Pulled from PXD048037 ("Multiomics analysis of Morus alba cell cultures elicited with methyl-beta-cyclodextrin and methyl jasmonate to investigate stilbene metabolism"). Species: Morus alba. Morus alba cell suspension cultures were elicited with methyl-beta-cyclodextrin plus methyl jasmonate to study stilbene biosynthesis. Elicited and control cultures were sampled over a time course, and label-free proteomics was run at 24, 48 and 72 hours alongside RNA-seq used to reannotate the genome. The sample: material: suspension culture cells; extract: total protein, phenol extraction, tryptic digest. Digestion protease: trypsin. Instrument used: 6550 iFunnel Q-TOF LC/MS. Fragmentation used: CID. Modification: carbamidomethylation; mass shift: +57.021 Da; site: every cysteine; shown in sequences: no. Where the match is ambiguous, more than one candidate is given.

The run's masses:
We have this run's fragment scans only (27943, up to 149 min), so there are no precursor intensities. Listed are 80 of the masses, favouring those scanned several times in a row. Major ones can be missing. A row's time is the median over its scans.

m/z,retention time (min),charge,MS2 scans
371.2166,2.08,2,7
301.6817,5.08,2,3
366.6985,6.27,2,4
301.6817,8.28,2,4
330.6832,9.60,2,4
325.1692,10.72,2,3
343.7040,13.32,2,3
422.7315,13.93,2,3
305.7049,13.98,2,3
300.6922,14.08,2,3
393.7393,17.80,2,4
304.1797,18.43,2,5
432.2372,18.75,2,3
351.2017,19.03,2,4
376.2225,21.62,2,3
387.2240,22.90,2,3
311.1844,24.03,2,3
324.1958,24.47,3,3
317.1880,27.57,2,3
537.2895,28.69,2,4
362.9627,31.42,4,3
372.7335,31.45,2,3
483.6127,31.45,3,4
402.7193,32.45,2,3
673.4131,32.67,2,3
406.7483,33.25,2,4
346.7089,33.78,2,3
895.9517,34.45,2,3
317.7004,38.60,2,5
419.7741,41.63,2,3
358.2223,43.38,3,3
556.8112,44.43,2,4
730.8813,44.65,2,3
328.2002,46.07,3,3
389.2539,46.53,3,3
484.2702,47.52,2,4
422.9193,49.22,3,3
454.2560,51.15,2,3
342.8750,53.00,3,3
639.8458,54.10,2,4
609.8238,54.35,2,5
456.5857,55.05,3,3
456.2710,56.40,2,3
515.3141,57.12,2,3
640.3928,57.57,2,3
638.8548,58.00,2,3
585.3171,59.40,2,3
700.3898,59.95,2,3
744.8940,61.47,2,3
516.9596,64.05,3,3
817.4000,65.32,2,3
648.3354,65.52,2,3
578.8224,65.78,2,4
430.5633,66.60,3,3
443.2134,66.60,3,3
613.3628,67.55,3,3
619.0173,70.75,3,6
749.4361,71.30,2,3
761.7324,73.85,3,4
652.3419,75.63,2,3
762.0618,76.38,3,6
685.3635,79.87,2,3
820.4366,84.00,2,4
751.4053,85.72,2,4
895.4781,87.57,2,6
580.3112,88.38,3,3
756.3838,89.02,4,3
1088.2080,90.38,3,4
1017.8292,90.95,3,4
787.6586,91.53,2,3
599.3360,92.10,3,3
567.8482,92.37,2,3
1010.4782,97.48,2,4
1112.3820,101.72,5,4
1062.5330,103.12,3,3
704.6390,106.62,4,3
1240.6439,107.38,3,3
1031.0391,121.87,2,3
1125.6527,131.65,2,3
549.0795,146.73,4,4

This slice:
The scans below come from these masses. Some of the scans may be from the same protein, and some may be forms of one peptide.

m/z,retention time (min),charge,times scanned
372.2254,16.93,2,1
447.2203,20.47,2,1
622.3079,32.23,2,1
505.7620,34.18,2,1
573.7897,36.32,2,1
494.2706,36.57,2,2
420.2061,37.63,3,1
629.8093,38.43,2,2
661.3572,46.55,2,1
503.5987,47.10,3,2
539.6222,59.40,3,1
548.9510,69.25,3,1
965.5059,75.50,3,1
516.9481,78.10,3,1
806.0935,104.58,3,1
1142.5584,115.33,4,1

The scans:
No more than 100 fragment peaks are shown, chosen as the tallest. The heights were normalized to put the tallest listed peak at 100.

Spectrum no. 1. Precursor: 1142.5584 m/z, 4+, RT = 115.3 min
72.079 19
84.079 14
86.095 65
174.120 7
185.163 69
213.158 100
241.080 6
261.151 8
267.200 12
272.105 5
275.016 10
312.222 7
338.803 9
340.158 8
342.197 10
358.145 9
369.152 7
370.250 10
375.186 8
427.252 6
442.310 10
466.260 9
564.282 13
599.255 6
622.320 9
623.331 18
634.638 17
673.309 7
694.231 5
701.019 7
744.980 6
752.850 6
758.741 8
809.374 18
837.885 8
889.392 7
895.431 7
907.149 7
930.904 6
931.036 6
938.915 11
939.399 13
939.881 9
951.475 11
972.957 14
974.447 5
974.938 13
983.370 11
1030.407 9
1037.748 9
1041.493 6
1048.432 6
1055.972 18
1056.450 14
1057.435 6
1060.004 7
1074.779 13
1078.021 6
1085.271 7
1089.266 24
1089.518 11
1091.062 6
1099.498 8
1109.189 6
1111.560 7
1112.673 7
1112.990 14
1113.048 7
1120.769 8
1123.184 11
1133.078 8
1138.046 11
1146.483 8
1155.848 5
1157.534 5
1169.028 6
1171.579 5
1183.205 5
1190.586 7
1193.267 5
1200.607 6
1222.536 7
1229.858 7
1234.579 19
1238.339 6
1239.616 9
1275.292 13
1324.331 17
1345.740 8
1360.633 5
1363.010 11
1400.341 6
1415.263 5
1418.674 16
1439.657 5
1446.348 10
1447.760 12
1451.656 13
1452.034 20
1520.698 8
Ions assigned: -
Leading candidate: unidentified

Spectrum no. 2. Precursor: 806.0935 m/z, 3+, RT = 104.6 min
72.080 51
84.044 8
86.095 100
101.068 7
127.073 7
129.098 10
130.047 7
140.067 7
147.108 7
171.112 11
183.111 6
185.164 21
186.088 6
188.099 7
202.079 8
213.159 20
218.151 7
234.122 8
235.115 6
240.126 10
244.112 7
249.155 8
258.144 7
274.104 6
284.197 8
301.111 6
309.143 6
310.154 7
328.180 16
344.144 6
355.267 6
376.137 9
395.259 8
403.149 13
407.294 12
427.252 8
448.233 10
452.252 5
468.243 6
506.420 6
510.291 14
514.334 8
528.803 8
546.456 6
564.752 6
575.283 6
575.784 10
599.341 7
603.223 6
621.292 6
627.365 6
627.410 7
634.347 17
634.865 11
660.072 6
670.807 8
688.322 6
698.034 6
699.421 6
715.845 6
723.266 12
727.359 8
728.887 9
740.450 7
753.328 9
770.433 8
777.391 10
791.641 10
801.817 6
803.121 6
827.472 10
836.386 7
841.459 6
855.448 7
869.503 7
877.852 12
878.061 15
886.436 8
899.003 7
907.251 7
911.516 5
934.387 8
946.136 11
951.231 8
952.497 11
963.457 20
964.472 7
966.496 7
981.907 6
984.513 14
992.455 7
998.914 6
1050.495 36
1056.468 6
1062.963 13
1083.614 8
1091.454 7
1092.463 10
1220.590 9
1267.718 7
Ions assigned: 72.080 Imm-V, 84.044 Imm-E-H2O, 86.095 Imm-L/I, 185.164 a2, 213.159 b2, 218.151 y2, 258.144 int AVS, 284.197 int VIA, 328.180 b3, 344.144 int DEV, 427.252 b4, 448.233 y4, 575.283 y11^2+, 627.365 b6, 740.450 b7, 777.391 y7, 886.436 y17-H2O^2+, 963.457 y9, 966.496 b9-H2O, 984.513 b9, 1050.495 y10, 1220.590 y12, 1267.718 b12
Leading candidate: VLDVSLLDEVIAVSGEESIETAK, probability 99%
Source protein: Cysteine synthase (L484_006185, W9QKD7, Morus notabilis)

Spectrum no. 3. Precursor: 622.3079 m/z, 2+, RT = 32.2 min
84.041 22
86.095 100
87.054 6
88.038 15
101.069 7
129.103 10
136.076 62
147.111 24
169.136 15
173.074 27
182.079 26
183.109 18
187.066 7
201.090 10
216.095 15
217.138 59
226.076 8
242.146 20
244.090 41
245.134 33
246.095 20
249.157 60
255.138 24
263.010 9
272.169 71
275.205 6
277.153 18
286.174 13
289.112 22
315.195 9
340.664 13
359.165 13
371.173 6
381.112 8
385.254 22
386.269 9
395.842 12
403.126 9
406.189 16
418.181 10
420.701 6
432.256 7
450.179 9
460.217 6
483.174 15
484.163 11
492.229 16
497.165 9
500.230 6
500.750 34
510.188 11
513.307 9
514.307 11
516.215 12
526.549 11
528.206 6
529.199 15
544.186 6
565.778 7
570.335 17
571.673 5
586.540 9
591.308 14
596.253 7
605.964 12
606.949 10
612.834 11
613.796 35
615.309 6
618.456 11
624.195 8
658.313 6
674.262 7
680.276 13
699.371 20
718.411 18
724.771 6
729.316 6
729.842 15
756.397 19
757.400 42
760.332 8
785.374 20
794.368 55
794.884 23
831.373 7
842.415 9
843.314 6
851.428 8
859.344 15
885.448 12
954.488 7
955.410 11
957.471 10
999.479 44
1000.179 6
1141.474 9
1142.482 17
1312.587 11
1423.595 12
Ions assigned: 86.095 Imm-L/I, 87.054 Imm-N, 101.069 Imm-Q, 217.138 a2, 244.090 int GEG, 245.134 b2, 272.169 y2, 277.153 y5-NH3^2+, 385.254 y3, 513.307 y4, 528.206 b5-NH3, 565.778 y10^2+, 570.335 y5, 613.796 parent-NH3^2+, 699.371 y6, 756.397 y7, 885.448 y8, 955.410 b9-NH3, 999.479 y9
Leading candidate: LMNEGEGQLPR, probability 99%
Source protein: DUF1421 domain-containing protein (L484_020546, W9S8S3, Morus notabilis)

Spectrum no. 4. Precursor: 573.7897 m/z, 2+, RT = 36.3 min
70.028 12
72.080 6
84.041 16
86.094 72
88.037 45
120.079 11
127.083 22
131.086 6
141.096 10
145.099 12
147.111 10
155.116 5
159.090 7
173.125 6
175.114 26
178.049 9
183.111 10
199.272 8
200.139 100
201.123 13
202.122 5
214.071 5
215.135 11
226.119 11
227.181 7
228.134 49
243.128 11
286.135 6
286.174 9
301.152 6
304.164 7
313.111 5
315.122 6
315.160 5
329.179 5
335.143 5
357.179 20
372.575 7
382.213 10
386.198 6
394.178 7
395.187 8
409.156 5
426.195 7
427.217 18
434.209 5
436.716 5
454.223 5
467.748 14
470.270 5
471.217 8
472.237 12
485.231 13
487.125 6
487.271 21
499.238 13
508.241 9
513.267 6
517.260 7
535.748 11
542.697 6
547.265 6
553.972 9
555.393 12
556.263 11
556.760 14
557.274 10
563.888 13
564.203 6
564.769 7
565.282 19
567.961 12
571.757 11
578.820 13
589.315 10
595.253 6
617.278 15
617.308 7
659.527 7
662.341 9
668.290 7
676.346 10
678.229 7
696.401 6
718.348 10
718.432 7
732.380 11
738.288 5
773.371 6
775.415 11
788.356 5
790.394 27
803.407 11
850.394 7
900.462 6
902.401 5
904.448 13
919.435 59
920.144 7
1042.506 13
Ions assigned: 72.080 Imm-V, 86.094 Imm-L/I, 147.111 y1, 200.139 a2, 228.134 b2, 301.152 int NSV, 329.179 a3, 357.179 b3, 471.217 b4, 472.237 y4-H2O, 508.241 y9-NH3^2+, 564.769 parent-H2O^2+, 565.282 parent-NH3^2+, 589.315 y5, 676.346 y6, 773.371 y7-NH3, 790.394 y7, 902.401 y8-NH3, 919.435 y8
Leading candidate: NLENSVDDLK, probability 90%
Source protein: DUF1421 domain-containing protein (L484_020546, W9S8S3, Morus notabilis)

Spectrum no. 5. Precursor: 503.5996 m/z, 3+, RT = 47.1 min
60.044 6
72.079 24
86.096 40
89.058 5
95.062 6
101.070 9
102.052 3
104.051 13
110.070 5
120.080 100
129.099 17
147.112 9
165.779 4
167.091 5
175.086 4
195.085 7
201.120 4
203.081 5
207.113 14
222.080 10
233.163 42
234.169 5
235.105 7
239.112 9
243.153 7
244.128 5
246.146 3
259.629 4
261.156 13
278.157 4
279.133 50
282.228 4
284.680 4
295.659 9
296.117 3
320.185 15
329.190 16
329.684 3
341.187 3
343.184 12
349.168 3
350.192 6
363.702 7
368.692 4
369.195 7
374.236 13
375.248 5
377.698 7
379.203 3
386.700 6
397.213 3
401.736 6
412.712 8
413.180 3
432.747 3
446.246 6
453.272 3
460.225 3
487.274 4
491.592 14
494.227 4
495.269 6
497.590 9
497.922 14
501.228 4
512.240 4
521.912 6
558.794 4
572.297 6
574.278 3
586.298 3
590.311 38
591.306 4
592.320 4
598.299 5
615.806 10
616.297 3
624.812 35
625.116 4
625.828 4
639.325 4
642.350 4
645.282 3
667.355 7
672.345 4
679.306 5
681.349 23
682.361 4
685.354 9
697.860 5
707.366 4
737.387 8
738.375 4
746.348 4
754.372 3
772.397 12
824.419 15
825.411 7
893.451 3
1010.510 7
Ions assigned: 60.044 Imm-S, 72.079 Imm-V, 86.096 Imm-L/I, 110.070 Imm-H, 120.080 Imm-F, 147.112 y1, 207.113 int SF-CO, 233.163 a2, 235.105 int SF, 239.112 int TH, 243.153 b2-H2O, 244.128 y2-NH3, 261.156 b2, 295.659 y5^2+, 343.184 b6^2+, 369.195 y6^2+, 374.236 y3, 377.698 b7-H2O^2+, 386.700 b7^2+, 412.712 y7^2+, 460.225 b8^2+, 497.590 parent-H2O^3+, 497.922 parent-NH3^3+, 572.297 y5-H2O, 574.278 y10^2+, 586.298 b5, 590.311 y5, 615.806 b11-H2O^2+, 616.297 y11-NH3^2+, 624.812 b11^2+, 667.355 b6-H2O, 672.345 y12-H2O^2+, 681.349 y12^2+, 685.354 b6, 737.387 y6, 754.372 b7-H2O, 772.397 b7, 824.419 y7, 1010.510 y9
Leading candidate: FITHSVSFSEINK, probability 99%
Source protein: Alcohol dehydrogenase 1 (L484_000865, W9SL73, Morus notabilis)

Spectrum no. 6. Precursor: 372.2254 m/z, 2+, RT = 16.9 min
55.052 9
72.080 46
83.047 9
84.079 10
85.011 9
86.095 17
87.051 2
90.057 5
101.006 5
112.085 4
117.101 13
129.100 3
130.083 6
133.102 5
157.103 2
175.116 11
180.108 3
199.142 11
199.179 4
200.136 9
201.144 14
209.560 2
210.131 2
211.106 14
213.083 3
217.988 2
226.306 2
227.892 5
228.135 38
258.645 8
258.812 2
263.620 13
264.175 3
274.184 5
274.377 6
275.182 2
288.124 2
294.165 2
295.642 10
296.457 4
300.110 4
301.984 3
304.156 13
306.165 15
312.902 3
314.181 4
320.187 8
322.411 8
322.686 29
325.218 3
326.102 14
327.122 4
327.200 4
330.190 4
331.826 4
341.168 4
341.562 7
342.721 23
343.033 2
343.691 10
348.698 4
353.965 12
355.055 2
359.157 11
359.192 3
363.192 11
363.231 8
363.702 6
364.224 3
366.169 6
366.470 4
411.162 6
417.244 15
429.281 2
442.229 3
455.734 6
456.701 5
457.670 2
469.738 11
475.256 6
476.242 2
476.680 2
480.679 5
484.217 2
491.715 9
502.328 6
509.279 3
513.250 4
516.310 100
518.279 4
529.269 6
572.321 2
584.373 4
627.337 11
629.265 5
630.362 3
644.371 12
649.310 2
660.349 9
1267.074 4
Ions assigned: -
Leading candidate: no reliable match

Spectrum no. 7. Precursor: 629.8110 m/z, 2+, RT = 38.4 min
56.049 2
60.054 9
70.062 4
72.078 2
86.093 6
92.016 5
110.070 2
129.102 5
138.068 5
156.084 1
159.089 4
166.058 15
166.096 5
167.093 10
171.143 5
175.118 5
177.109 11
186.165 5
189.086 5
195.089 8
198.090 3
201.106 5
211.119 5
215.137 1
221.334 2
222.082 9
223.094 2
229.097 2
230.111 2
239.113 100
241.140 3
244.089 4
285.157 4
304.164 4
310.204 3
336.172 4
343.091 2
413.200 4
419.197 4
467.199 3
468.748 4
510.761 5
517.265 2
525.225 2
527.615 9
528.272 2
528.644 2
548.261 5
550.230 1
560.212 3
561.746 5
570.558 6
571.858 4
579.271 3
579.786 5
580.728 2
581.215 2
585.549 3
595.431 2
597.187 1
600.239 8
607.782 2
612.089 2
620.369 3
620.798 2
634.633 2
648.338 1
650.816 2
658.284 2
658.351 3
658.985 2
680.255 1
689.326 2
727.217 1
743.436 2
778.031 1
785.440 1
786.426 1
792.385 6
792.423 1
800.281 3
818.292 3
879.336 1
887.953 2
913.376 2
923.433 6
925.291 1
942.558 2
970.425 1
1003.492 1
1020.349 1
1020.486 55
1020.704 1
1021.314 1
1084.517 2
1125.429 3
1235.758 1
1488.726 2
Ions assigned: 70.062 Imm-P, 86.093 Imm-L/I, 110.070 Imm-H, 175.118 y1, 201.106 int PM-CO, 211.119 a2, 229.097 int PM, 239.113 b2, 244.089 int NE, 304.164 y2, 336.172 b3, 467.199 b4, 579.271 y9^2+, 620.798 parent-H2O^2+, 792.385 y6, 923.433 y7, 1020.486 y8
Leading candidate: THPMNFLNER, probability 85%
Source protein: Alcohol dehydrogenase 1 (L484_000865, W9SL73, Morus notabilis)

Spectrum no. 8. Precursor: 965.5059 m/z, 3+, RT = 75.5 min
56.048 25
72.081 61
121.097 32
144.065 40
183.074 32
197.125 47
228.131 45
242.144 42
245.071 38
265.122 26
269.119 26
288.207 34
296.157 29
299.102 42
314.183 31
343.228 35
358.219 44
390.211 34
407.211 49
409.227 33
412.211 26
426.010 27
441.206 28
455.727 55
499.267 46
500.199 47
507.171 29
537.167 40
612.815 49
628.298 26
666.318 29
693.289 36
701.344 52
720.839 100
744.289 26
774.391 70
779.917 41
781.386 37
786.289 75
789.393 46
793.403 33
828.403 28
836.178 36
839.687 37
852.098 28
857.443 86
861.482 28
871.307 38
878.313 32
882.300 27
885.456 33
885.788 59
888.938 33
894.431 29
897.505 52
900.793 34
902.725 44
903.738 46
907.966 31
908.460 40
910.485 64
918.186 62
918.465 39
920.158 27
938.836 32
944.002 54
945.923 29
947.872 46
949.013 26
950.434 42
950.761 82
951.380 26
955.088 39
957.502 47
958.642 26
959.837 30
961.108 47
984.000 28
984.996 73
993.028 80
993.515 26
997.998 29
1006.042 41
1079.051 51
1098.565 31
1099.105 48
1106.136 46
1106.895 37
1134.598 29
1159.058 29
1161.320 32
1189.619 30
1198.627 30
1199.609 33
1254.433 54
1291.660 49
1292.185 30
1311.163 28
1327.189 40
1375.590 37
Ions assigned: 72.081 Imm-V, 407.211 y7^2+, 499.267 b5, 628.298 b6, 907.966 b17^2+, 908.460 b17^2+ 13C, 910.485 y8, 957.502 b18^2+, 959.837 parent-NH3^3+, 984.000 b19-H2O^2+, 993.028 b19^2+, 1006.042 y18^2+, 1098.565 y20^2+, 1189.619 b23^2+, 1198.627 y22^2+, 1291.660 y23^2+, 1311.163 b25^2+, 1327.189 y24^2+
Leading candidate: AAVAWEAGKPLVIEEVEVAPPQANEVR with a sodium ion in place of a proton (+21.982 Da); the site is not settled, probability 40%
Source protein: Alcohol dehydrogenase 1 (L484_000865, W9SL73, Morus notabilis), if the peptide is right

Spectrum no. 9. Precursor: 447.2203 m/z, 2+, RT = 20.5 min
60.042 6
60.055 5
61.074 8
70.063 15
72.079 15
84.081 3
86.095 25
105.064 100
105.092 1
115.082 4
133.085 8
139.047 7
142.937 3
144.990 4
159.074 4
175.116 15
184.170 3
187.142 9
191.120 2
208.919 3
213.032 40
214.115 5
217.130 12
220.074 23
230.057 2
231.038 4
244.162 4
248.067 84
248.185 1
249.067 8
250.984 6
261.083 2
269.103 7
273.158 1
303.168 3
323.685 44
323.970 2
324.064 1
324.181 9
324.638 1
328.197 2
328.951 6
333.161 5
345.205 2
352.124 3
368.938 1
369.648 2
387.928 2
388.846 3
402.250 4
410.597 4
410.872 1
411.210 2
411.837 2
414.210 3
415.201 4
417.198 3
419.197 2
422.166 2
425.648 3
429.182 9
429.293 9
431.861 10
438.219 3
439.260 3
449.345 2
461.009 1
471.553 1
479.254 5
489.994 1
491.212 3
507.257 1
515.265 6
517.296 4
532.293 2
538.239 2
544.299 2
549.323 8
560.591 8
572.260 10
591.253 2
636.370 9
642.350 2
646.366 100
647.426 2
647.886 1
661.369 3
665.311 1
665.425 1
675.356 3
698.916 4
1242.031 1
Ions assigned: 70.063 Imm-P, 72.079 Imm-V, 175.116 y1, 220.074 a2, 230.057 b2-H2O, 248.067 b2, 323.685 y5^2+, 402.250 y3, 438.219 parent-H2O^2+, 532.293 y4-NH3, 549.323 y4, 591.253 b5, 646.366 y5
Leading candidate: SCPFVQR, probability 90%
Source protein: glutathione transferase (L484_005714, W9QWL1, Morus notabilis)

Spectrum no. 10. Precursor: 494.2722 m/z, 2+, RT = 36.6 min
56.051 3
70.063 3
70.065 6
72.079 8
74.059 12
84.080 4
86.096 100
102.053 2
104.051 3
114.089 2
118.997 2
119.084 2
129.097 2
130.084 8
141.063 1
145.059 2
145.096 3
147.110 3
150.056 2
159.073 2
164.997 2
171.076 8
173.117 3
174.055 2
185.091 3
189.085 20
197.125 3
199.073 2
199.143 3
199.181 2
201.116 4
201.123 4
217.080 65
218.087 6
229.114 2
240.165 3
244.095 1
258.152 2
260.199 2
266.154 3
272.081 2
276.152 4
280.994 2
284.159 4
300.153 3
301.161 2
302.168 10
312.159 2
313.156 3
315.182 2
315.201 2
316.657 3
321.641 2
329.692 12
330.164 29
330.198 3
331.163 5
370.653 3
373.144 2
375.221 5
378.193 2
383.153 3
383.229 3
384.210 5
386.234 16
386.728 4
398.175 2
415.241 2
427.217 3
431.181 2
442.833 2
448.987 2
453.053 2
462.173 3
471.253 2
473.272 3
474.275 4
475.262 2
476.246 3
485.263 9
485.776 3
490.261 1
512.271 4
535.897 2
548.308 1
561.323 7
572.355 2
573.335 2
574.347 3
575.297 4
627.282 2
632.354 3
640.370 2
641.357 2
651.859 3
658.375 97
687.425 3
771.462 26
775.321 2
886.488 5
Ions assigned: 70.065 Imm-P, 72.079 Imm-V, 74.059 a1, 84.080 Imm-K-NH3, 86.096 Imm-L/I, 102.053 Imm-E, 130.084 y1-NH3, 147.110 y1, 185.091 int PS, 189.085 a2, 199.073 b2-H2O, 199.143 int VV, 217.080 b2, 276.152 y2, 284.159 int PSV, 302.168 a3, 312.159 b3-H2O, 329.692 y6^2+, 330.164 b3, 375.221 y3, 383.229 int PSVV, 386.234 y7^2+, 427.217 b4, 485.263 parent-H2O^2+, 512.271 int PSVVE, 561.323 y5, 640.370 y6-H2O, 641.357 y6-NH3, 658.375 y6, 771.462 y7, 886.488 y8
Leading candidate: TDLPSVVEK, probability 99%
Source protein: Alcohol dehydrogenase 1 (L484_000865, W9SL73, Morus notabilis)

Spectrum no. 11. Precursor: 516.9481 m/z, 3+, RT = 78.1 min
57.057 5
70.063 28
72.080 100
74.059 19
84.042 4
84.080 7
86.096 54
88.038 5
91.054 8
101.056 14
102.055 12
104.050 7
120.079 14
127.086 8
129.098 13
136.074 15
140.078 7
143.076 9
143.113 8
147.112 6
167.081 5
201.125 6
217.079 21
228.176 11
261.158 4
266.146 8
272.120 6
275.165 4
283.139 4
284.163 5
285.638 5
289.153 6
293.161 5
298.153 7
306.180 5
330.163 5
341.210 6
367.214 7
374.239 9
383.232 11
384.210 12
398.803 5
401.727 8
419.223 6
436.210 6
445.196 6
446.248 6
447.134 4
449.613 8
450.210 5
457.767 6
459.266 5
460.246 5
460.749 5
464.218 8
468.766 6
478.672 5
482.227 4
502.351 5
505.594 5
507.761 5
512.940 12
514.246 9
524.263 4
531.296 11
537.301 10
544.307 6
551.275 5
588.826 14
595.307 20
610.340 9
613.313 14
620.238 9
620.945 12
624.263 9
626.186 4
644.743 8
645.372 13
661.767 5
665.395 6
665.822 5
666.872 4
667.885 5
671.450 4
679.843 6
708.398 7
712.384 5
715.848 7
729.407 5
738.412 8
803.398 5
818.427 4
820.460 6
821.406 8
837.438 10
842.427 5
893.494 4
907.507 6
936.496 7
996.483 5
Relative to scan 10, the neutral mass is about 561.29 Da heavier. Recurring here: scan 10's b2, b3 and y1. Moved by the same mass, divided by the ion's charge: scan 10's y2 to 837.438 (y6 here), y3 to 936.496 (y7 here), y6^2+ to 610.340 (y10^2+ here), y7^2+ to 666.872 (y11^2+ here).
Ions assigned: 70.063 Imm-P, 72.080 Imm-V, 74.059 y1^2+, 84.042 Imm-E-H2O, 84.080 Imm-K-NH3, 86.096 Imm-L/I, 88.038 Imm-D, 102.055 Imm-E, 136.074 Imm-Y, 147.112 y1, 217.079 b2, 261.158 y2, 330.163 b3, 374.239 y3, 419.223 y6^2+, 460.246 y7-NH3^2+, 460.749 y7-NH3^2+ 13C, 468.766 y7^2+, 514.246 b5, 537.301 y4, 595.307 b6-H2O, 610.340 y10^2+, 613.313 b6, 666.872 y11^2+, 708.398 y5, 712.384 b7, 837.438 y6, 936.496 y7
Leading candidate: TDLPSVVEK(+43.01)YLNK, probability 90%
Source protein: Alcohol dehydrogenase 1 (L484_000865, W9SL73, Morus notabilis)

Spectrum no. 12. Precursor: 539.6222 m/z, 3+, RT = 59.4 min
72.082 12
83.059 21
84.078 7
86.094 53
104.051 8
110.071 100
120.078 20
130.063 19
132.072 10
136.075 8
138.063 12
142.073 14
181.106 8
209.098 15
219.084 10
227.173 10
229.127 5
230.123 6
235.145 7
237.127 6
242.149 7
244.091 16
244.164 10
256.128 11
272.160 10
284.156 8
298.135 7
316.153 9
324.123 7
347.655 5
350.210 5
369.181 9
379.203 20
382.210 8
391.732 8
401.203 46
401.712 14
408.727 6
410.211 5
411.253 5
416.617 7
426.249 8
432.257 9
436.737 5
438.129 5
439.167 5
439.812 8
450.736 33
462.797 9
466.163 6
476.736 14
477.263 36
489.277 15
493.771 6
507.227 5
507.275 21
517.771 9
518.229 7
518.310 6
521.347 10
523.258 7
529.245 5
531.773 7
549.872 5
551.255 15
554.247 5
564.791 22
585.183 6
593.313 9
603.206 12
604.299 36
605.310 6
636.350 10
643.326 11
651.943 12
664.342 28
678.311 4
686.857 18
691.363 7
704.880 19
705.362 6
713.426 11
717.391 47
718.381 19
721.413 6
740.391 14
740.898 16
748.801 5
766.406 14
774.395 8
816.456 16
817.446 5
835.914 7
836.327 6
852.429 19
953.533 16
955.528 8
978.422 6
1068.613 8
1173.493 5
Ions assigned: 72.082 Imm-V, 86.094 Imm-L/I, 110.071 Imm-H, 181.106 a2, 229.127 y2-NH3, 401.203 b7^2+, 408.727 y8^2+, 432.257 y4, 450.736 b8^2+, 477.263 y9^2+, 489.277 y5, 507.275 b9^2+, 523.258 a5, 551.255 b5, 564.791 b10^2+, 593.313 b11^2+, 604.299 y6, 636.350 a6, 664.342 b6, 704.880 y13^2+, 717.391 y7, 740.391 y14^2+, 740.898 y14^2+ 13C, 816.456 y8, 953.533 y9
Leading candidate: HADNLLHVLDGVSAR, probability 99%
Source protein: DUF1421 domain-containing protein (L484_020546, W9S8S3, Morus notabilis)

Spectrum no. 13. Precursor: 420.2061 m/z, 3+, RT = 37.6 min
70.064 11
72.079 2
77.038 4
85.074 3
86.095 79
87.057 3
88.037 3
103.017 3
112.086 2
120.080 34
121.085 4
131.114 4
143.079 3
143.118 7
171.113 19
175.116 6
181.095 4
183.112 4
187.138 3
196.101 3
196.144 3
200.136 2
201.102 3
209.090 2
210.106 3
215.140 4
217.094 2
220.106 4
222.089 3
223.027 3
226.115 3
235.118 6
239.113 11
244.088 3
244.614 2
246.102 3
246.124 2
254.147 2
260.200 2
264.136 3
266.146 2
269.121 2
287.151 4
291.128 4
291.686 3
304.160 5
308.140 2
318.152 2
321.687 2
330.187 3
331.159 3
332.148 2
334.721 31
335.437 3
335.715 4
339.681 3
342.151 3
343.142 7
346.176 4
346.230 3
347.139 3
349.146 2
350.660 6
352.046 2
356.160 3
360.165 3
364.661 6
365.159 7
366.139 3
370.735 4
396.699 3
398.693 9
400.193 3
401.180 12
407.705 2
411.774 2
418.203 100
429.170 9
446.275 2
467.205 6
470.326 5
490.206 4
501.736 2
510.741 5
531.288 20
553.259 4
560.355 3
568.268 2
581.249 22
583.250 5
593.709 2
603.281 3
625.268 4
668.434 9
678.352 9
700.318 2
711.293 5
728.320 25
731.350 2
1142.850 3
The same neutral mass as scan 7, at another charge. The peaks in common include scan 7's b2, b4, y1 and y2.
Ions assigned: 70.064 Imm-P, 86.095 Imm-L/I, 112.086 Imm-R-NH3, 120.080 Imm-F, 175.116 y1, 235.118 int HP, 239.113 b2, 266.146 y4^2+, 291.128 b5^2+, 304.160 y2, 318.152 b3-H2O, 339.681 y5^2+, 343.142 int PMN, 364.661 b6^2+, 396.699 y6^2+, 400.193 y3-H2O, 401.180 y3-NH3, 418.203 y3, 467.205 b4, 501.736 y8-H2O^2+, 510.741 y8^2+, 531.288 y4, 581.249 b5, 678.352 y5, 700.318 a6, 711.293 b6-NH3, 728.320 b6
Leading candidate: THPMNFLNER, probability 99%
Source protein: Alcohol dehydrogenase 1 (L484_000865, W9SL73, Morus notabilis)

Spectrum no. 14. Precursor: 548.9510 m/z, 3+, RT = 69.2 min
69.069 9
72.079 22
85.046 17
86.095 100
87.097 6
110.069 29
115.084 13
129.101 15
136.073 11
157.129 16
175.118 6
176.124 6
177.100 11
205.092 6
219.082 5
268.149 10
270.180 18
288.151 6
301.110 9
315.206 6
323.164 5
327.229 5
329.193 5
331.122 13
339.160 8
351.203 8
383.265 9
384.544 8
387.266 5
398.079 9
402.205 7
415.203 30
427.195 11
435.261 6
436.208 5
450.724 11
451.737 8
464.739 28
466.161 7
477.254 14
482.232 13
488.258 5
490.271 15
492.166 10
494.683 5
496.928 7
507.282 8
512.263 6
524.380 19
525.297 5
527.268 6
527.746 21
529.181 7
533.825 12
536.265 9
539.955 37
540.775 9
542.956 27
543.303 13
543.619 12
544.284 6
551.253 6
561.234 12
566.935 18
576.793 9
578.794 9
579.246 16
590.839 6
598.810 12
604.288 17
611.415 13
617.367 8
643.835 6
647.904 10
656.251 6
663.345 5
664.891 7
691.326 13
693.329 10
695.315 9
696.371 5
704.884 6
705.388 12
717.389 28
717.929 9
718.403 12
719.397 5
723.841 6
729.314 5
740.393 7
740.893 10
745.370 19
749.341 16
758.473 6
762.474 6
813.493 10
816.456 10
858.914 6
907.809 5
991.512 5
Compared with scan 12, this peptide measures about 27.99 Da heavier. The peaks in common include that scan's y7, y8, y9^2+, y13^2+ and y14^2+. Moved by the same mass, divided by the ion's charge: scan 12's b5 to 579.246, b7^2+ to 415.203, b8^2+ to 464.739, b10^2+ to 578.794.
Ions assigned: 72.079 Imm-V, 86.095 Imm-L/I, 87.097 Imm-L/I 13C, 110.069 Imm-H, 175.118 y1, 415.203 b7^2+, 464.739 b8^2+, 466.161 b4, 477.254 y9^2+, 512.263 b9-H2O^2+, 525.297 y10-NH3^2+, 542.956 parent-H2O^3+, 551.253 a5, 561.234 b5-H2O, 578.794 b10^2+, 579.246 b5, 696.371 y13-NH3^2+, 704.884 y13^2+, 717.389 y7, 740.393 y14^2+, 740.893 y14^2+ 13C, 816.456 y8
Leading candidate: (+27.99)-HADNLLHVLDGVSAR, probability 85%
Source protein: DUF1421 domain-containing protein (L484_020546, W9S8S3, Morus notabilis)

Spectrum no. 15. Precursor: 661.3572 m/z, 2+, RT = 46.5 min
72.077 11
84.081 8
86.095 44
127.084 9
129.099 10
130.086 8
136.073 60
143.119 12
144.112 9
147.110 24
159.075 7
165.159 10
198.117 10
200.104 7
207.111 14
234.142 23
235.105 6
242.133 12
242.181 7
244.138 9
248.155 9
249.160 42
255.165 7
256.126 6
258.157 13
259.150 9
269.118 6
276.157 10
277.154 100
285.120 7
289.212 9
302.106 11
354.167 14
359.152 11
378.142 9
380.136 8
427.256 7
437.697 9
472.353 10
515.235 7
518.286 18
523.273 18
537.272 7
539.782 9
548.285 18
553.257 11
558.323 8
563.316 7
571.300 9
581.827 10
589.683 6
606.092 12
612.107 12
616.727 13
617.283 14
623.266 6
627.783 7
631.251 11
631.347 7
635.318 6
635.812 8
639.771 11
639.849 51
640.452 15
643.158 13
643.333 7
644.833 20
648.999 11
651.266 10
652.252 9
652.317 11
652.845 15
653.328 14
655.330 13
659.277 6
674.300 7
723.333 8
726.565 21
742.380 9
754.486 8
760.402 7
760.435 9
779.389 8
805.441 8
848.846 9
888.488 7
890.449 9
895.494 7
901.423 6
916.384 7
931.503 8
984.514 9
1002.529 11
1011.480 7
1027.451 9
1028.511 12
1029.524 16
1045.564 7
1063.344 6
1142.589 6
Ions assigned: 84.081 Imm-K-NH3, 86.095 Imm-L/I, 130.086 y1-NH3, 136.073 Imm-Y, 147.110 y1, 249.160 a2, 276.157 y2, 277.154 b2, 518.286 y4, 523.273 y8^2+, 571.300 y9-NH3^2+, 652.845 parent-NH3^2+, 760.402 y6, 931.503 y7, 1028.511 y8-NH3, 1029.524 b8-NH3, 1045.564 y8
Leading candidate: YLNK(+43.01)ELELEK, probability 90%
Source protein: Alcohol dehydrogenase 1 (L484_000865, W9SL73, Morus notabilis)

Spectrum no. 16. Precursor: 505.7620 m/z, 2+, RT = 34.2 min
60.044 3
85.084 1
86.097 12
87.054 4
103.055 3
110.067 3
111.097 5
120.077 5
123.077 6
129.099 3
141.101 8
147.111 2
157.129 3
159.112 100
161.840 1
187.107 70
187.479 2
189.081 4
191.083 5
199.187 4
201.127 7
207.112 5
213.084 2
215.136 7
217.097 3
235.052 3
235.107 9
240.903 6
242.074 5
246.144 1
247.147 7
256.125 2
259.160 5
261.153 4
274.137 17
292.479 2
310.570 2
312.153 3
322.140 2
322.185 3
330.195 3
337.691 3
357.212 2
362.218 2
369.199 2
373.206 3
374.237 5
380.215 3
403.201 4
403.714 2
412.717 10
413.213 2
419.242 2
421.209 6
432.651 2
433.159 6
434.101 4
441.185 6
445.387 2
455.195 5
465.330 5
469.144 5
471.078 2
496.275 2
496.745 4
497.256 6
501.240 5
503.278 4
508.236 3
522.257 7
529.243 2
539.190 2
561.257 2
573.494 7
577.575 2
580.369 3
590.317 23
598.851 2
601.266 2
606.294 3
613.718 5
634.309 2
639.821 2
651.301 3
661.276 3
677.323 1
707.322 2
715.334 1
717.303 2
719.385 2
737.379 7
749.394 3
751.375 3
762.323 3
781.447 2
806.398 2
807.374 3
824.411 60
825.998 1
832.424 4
Against scan 5, the neutral mass is about 498.27 Da lighter. The peaks in common include scan 5's y1, y3, y5, y6, y6^2+, y7 and y7^2+. Shifted by that mass: that scan's b7 to 274.137 (b3 here).
Ions assigned: 60.044 a1, 86.097 Imm-L/I, 87.054 Imm-N, 147.111 y1, 159.112 a2, 187.107 b2, 207.112 int SF-CO, 217.097 int SF-H2O, 235.107 int SF, 246.144 a3, 256.125 b3-H2O, 261.153 y2, 274.137 b3, 322.140 int SFS, 357.212 y3-NH3, 369.199 y6^2+, 374.237 y3, 403.201 b4-H2O, 412.717 y7^2+, 421.209 b4, 496.745 parent-H2O^2+, 497.256 parent-NH3^2+, 503.278 y4, 508.236 b5, 590.317 y5, 737.379 y6, 806.398 y7-H2O, 807.374 y7-NH3, 824.411 y7
Leading candidate: SVSFSEINK, probability 99%
Source protein: Alcohol dehydrogenase 1 (L484_000865, W9SL73, Morus notabilis)

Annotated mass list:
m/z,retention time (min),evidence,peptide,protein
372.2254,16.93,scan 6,unknown,-
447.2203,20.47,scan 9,SCPFVQR,glutathione transferase (W9QWL1)
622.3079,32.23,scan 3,LMNEGEGQLPR,DUF1421 domain-containing protein (W9S8S3)
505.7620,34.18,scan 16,SVSFSEINK,Alcohol dehydrogenase 1 (W9SL73)
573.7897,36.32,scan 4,NLENSVDDLK,DUF1421 domain-containing protein (W9S8S3)
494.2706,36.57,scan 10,TDLPSVVEK,Alcohol dehydrogenase 1 (W9SL73)
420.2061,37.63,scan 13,THPMNFLNER,Alcohol dehydrogenase 1 (W9SL73)
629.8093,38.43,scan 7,THPMNFLNER,Alcohol dehydrogenase 1 (W9SL73)
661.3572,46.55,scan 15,YLNK(+43.01)ELELEK,Alcohol dehydrogenase 1 (W9SL73)
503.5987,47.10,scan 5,FITHSVSFSEINK,Alcohol dehydrogenase 1 (W9SL73)
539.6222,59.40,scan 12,HADNLLHVLDGVSAR,DUF1421 domain-containing protein (W9S8S3)
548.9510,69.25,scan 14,(+27.99)-HADNLLHVLDGVSAR,DUF1421 domain-containing protein (W9S8S3)
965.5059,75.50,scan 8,AAVAWEAGKPLVIEEVEVAPPQANEVR with a sodium ion in place of a proton (+21.982 Da) (unlocalised) (only a guess),"Alcohol dehydrogenase 1 (W9SL73), if the peptide is right"
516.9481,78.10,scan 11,TDLPSVVEK(+43.01)YLNK,Alcohol dehydrogenase 1 (W9SL73)
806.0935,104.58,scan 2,VLDVSLLDEVIAVSGEESIETAK,Cysteine synthase (W9QKD7)
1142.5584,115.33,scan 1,unknown,-

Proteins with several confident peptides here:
- Scans 3, 4, 12 and 14: 3 peptides of DUF1421 domain-containing protein (L484_020546, W9S8S3, Morus notabilis). These scans cover residues 145-159, 169-178 and 576-586 of its 591 residues.
- Scans 5, 7, 10, 11, 13, 15 and 16: 6 peptides of Alcohol dehydrogenase 1 (L484_000865, W9SL73, Morus notabilis). These scans cover residues 334-343 and 357-388 of its 441 residues. Scan 8 may belong here too.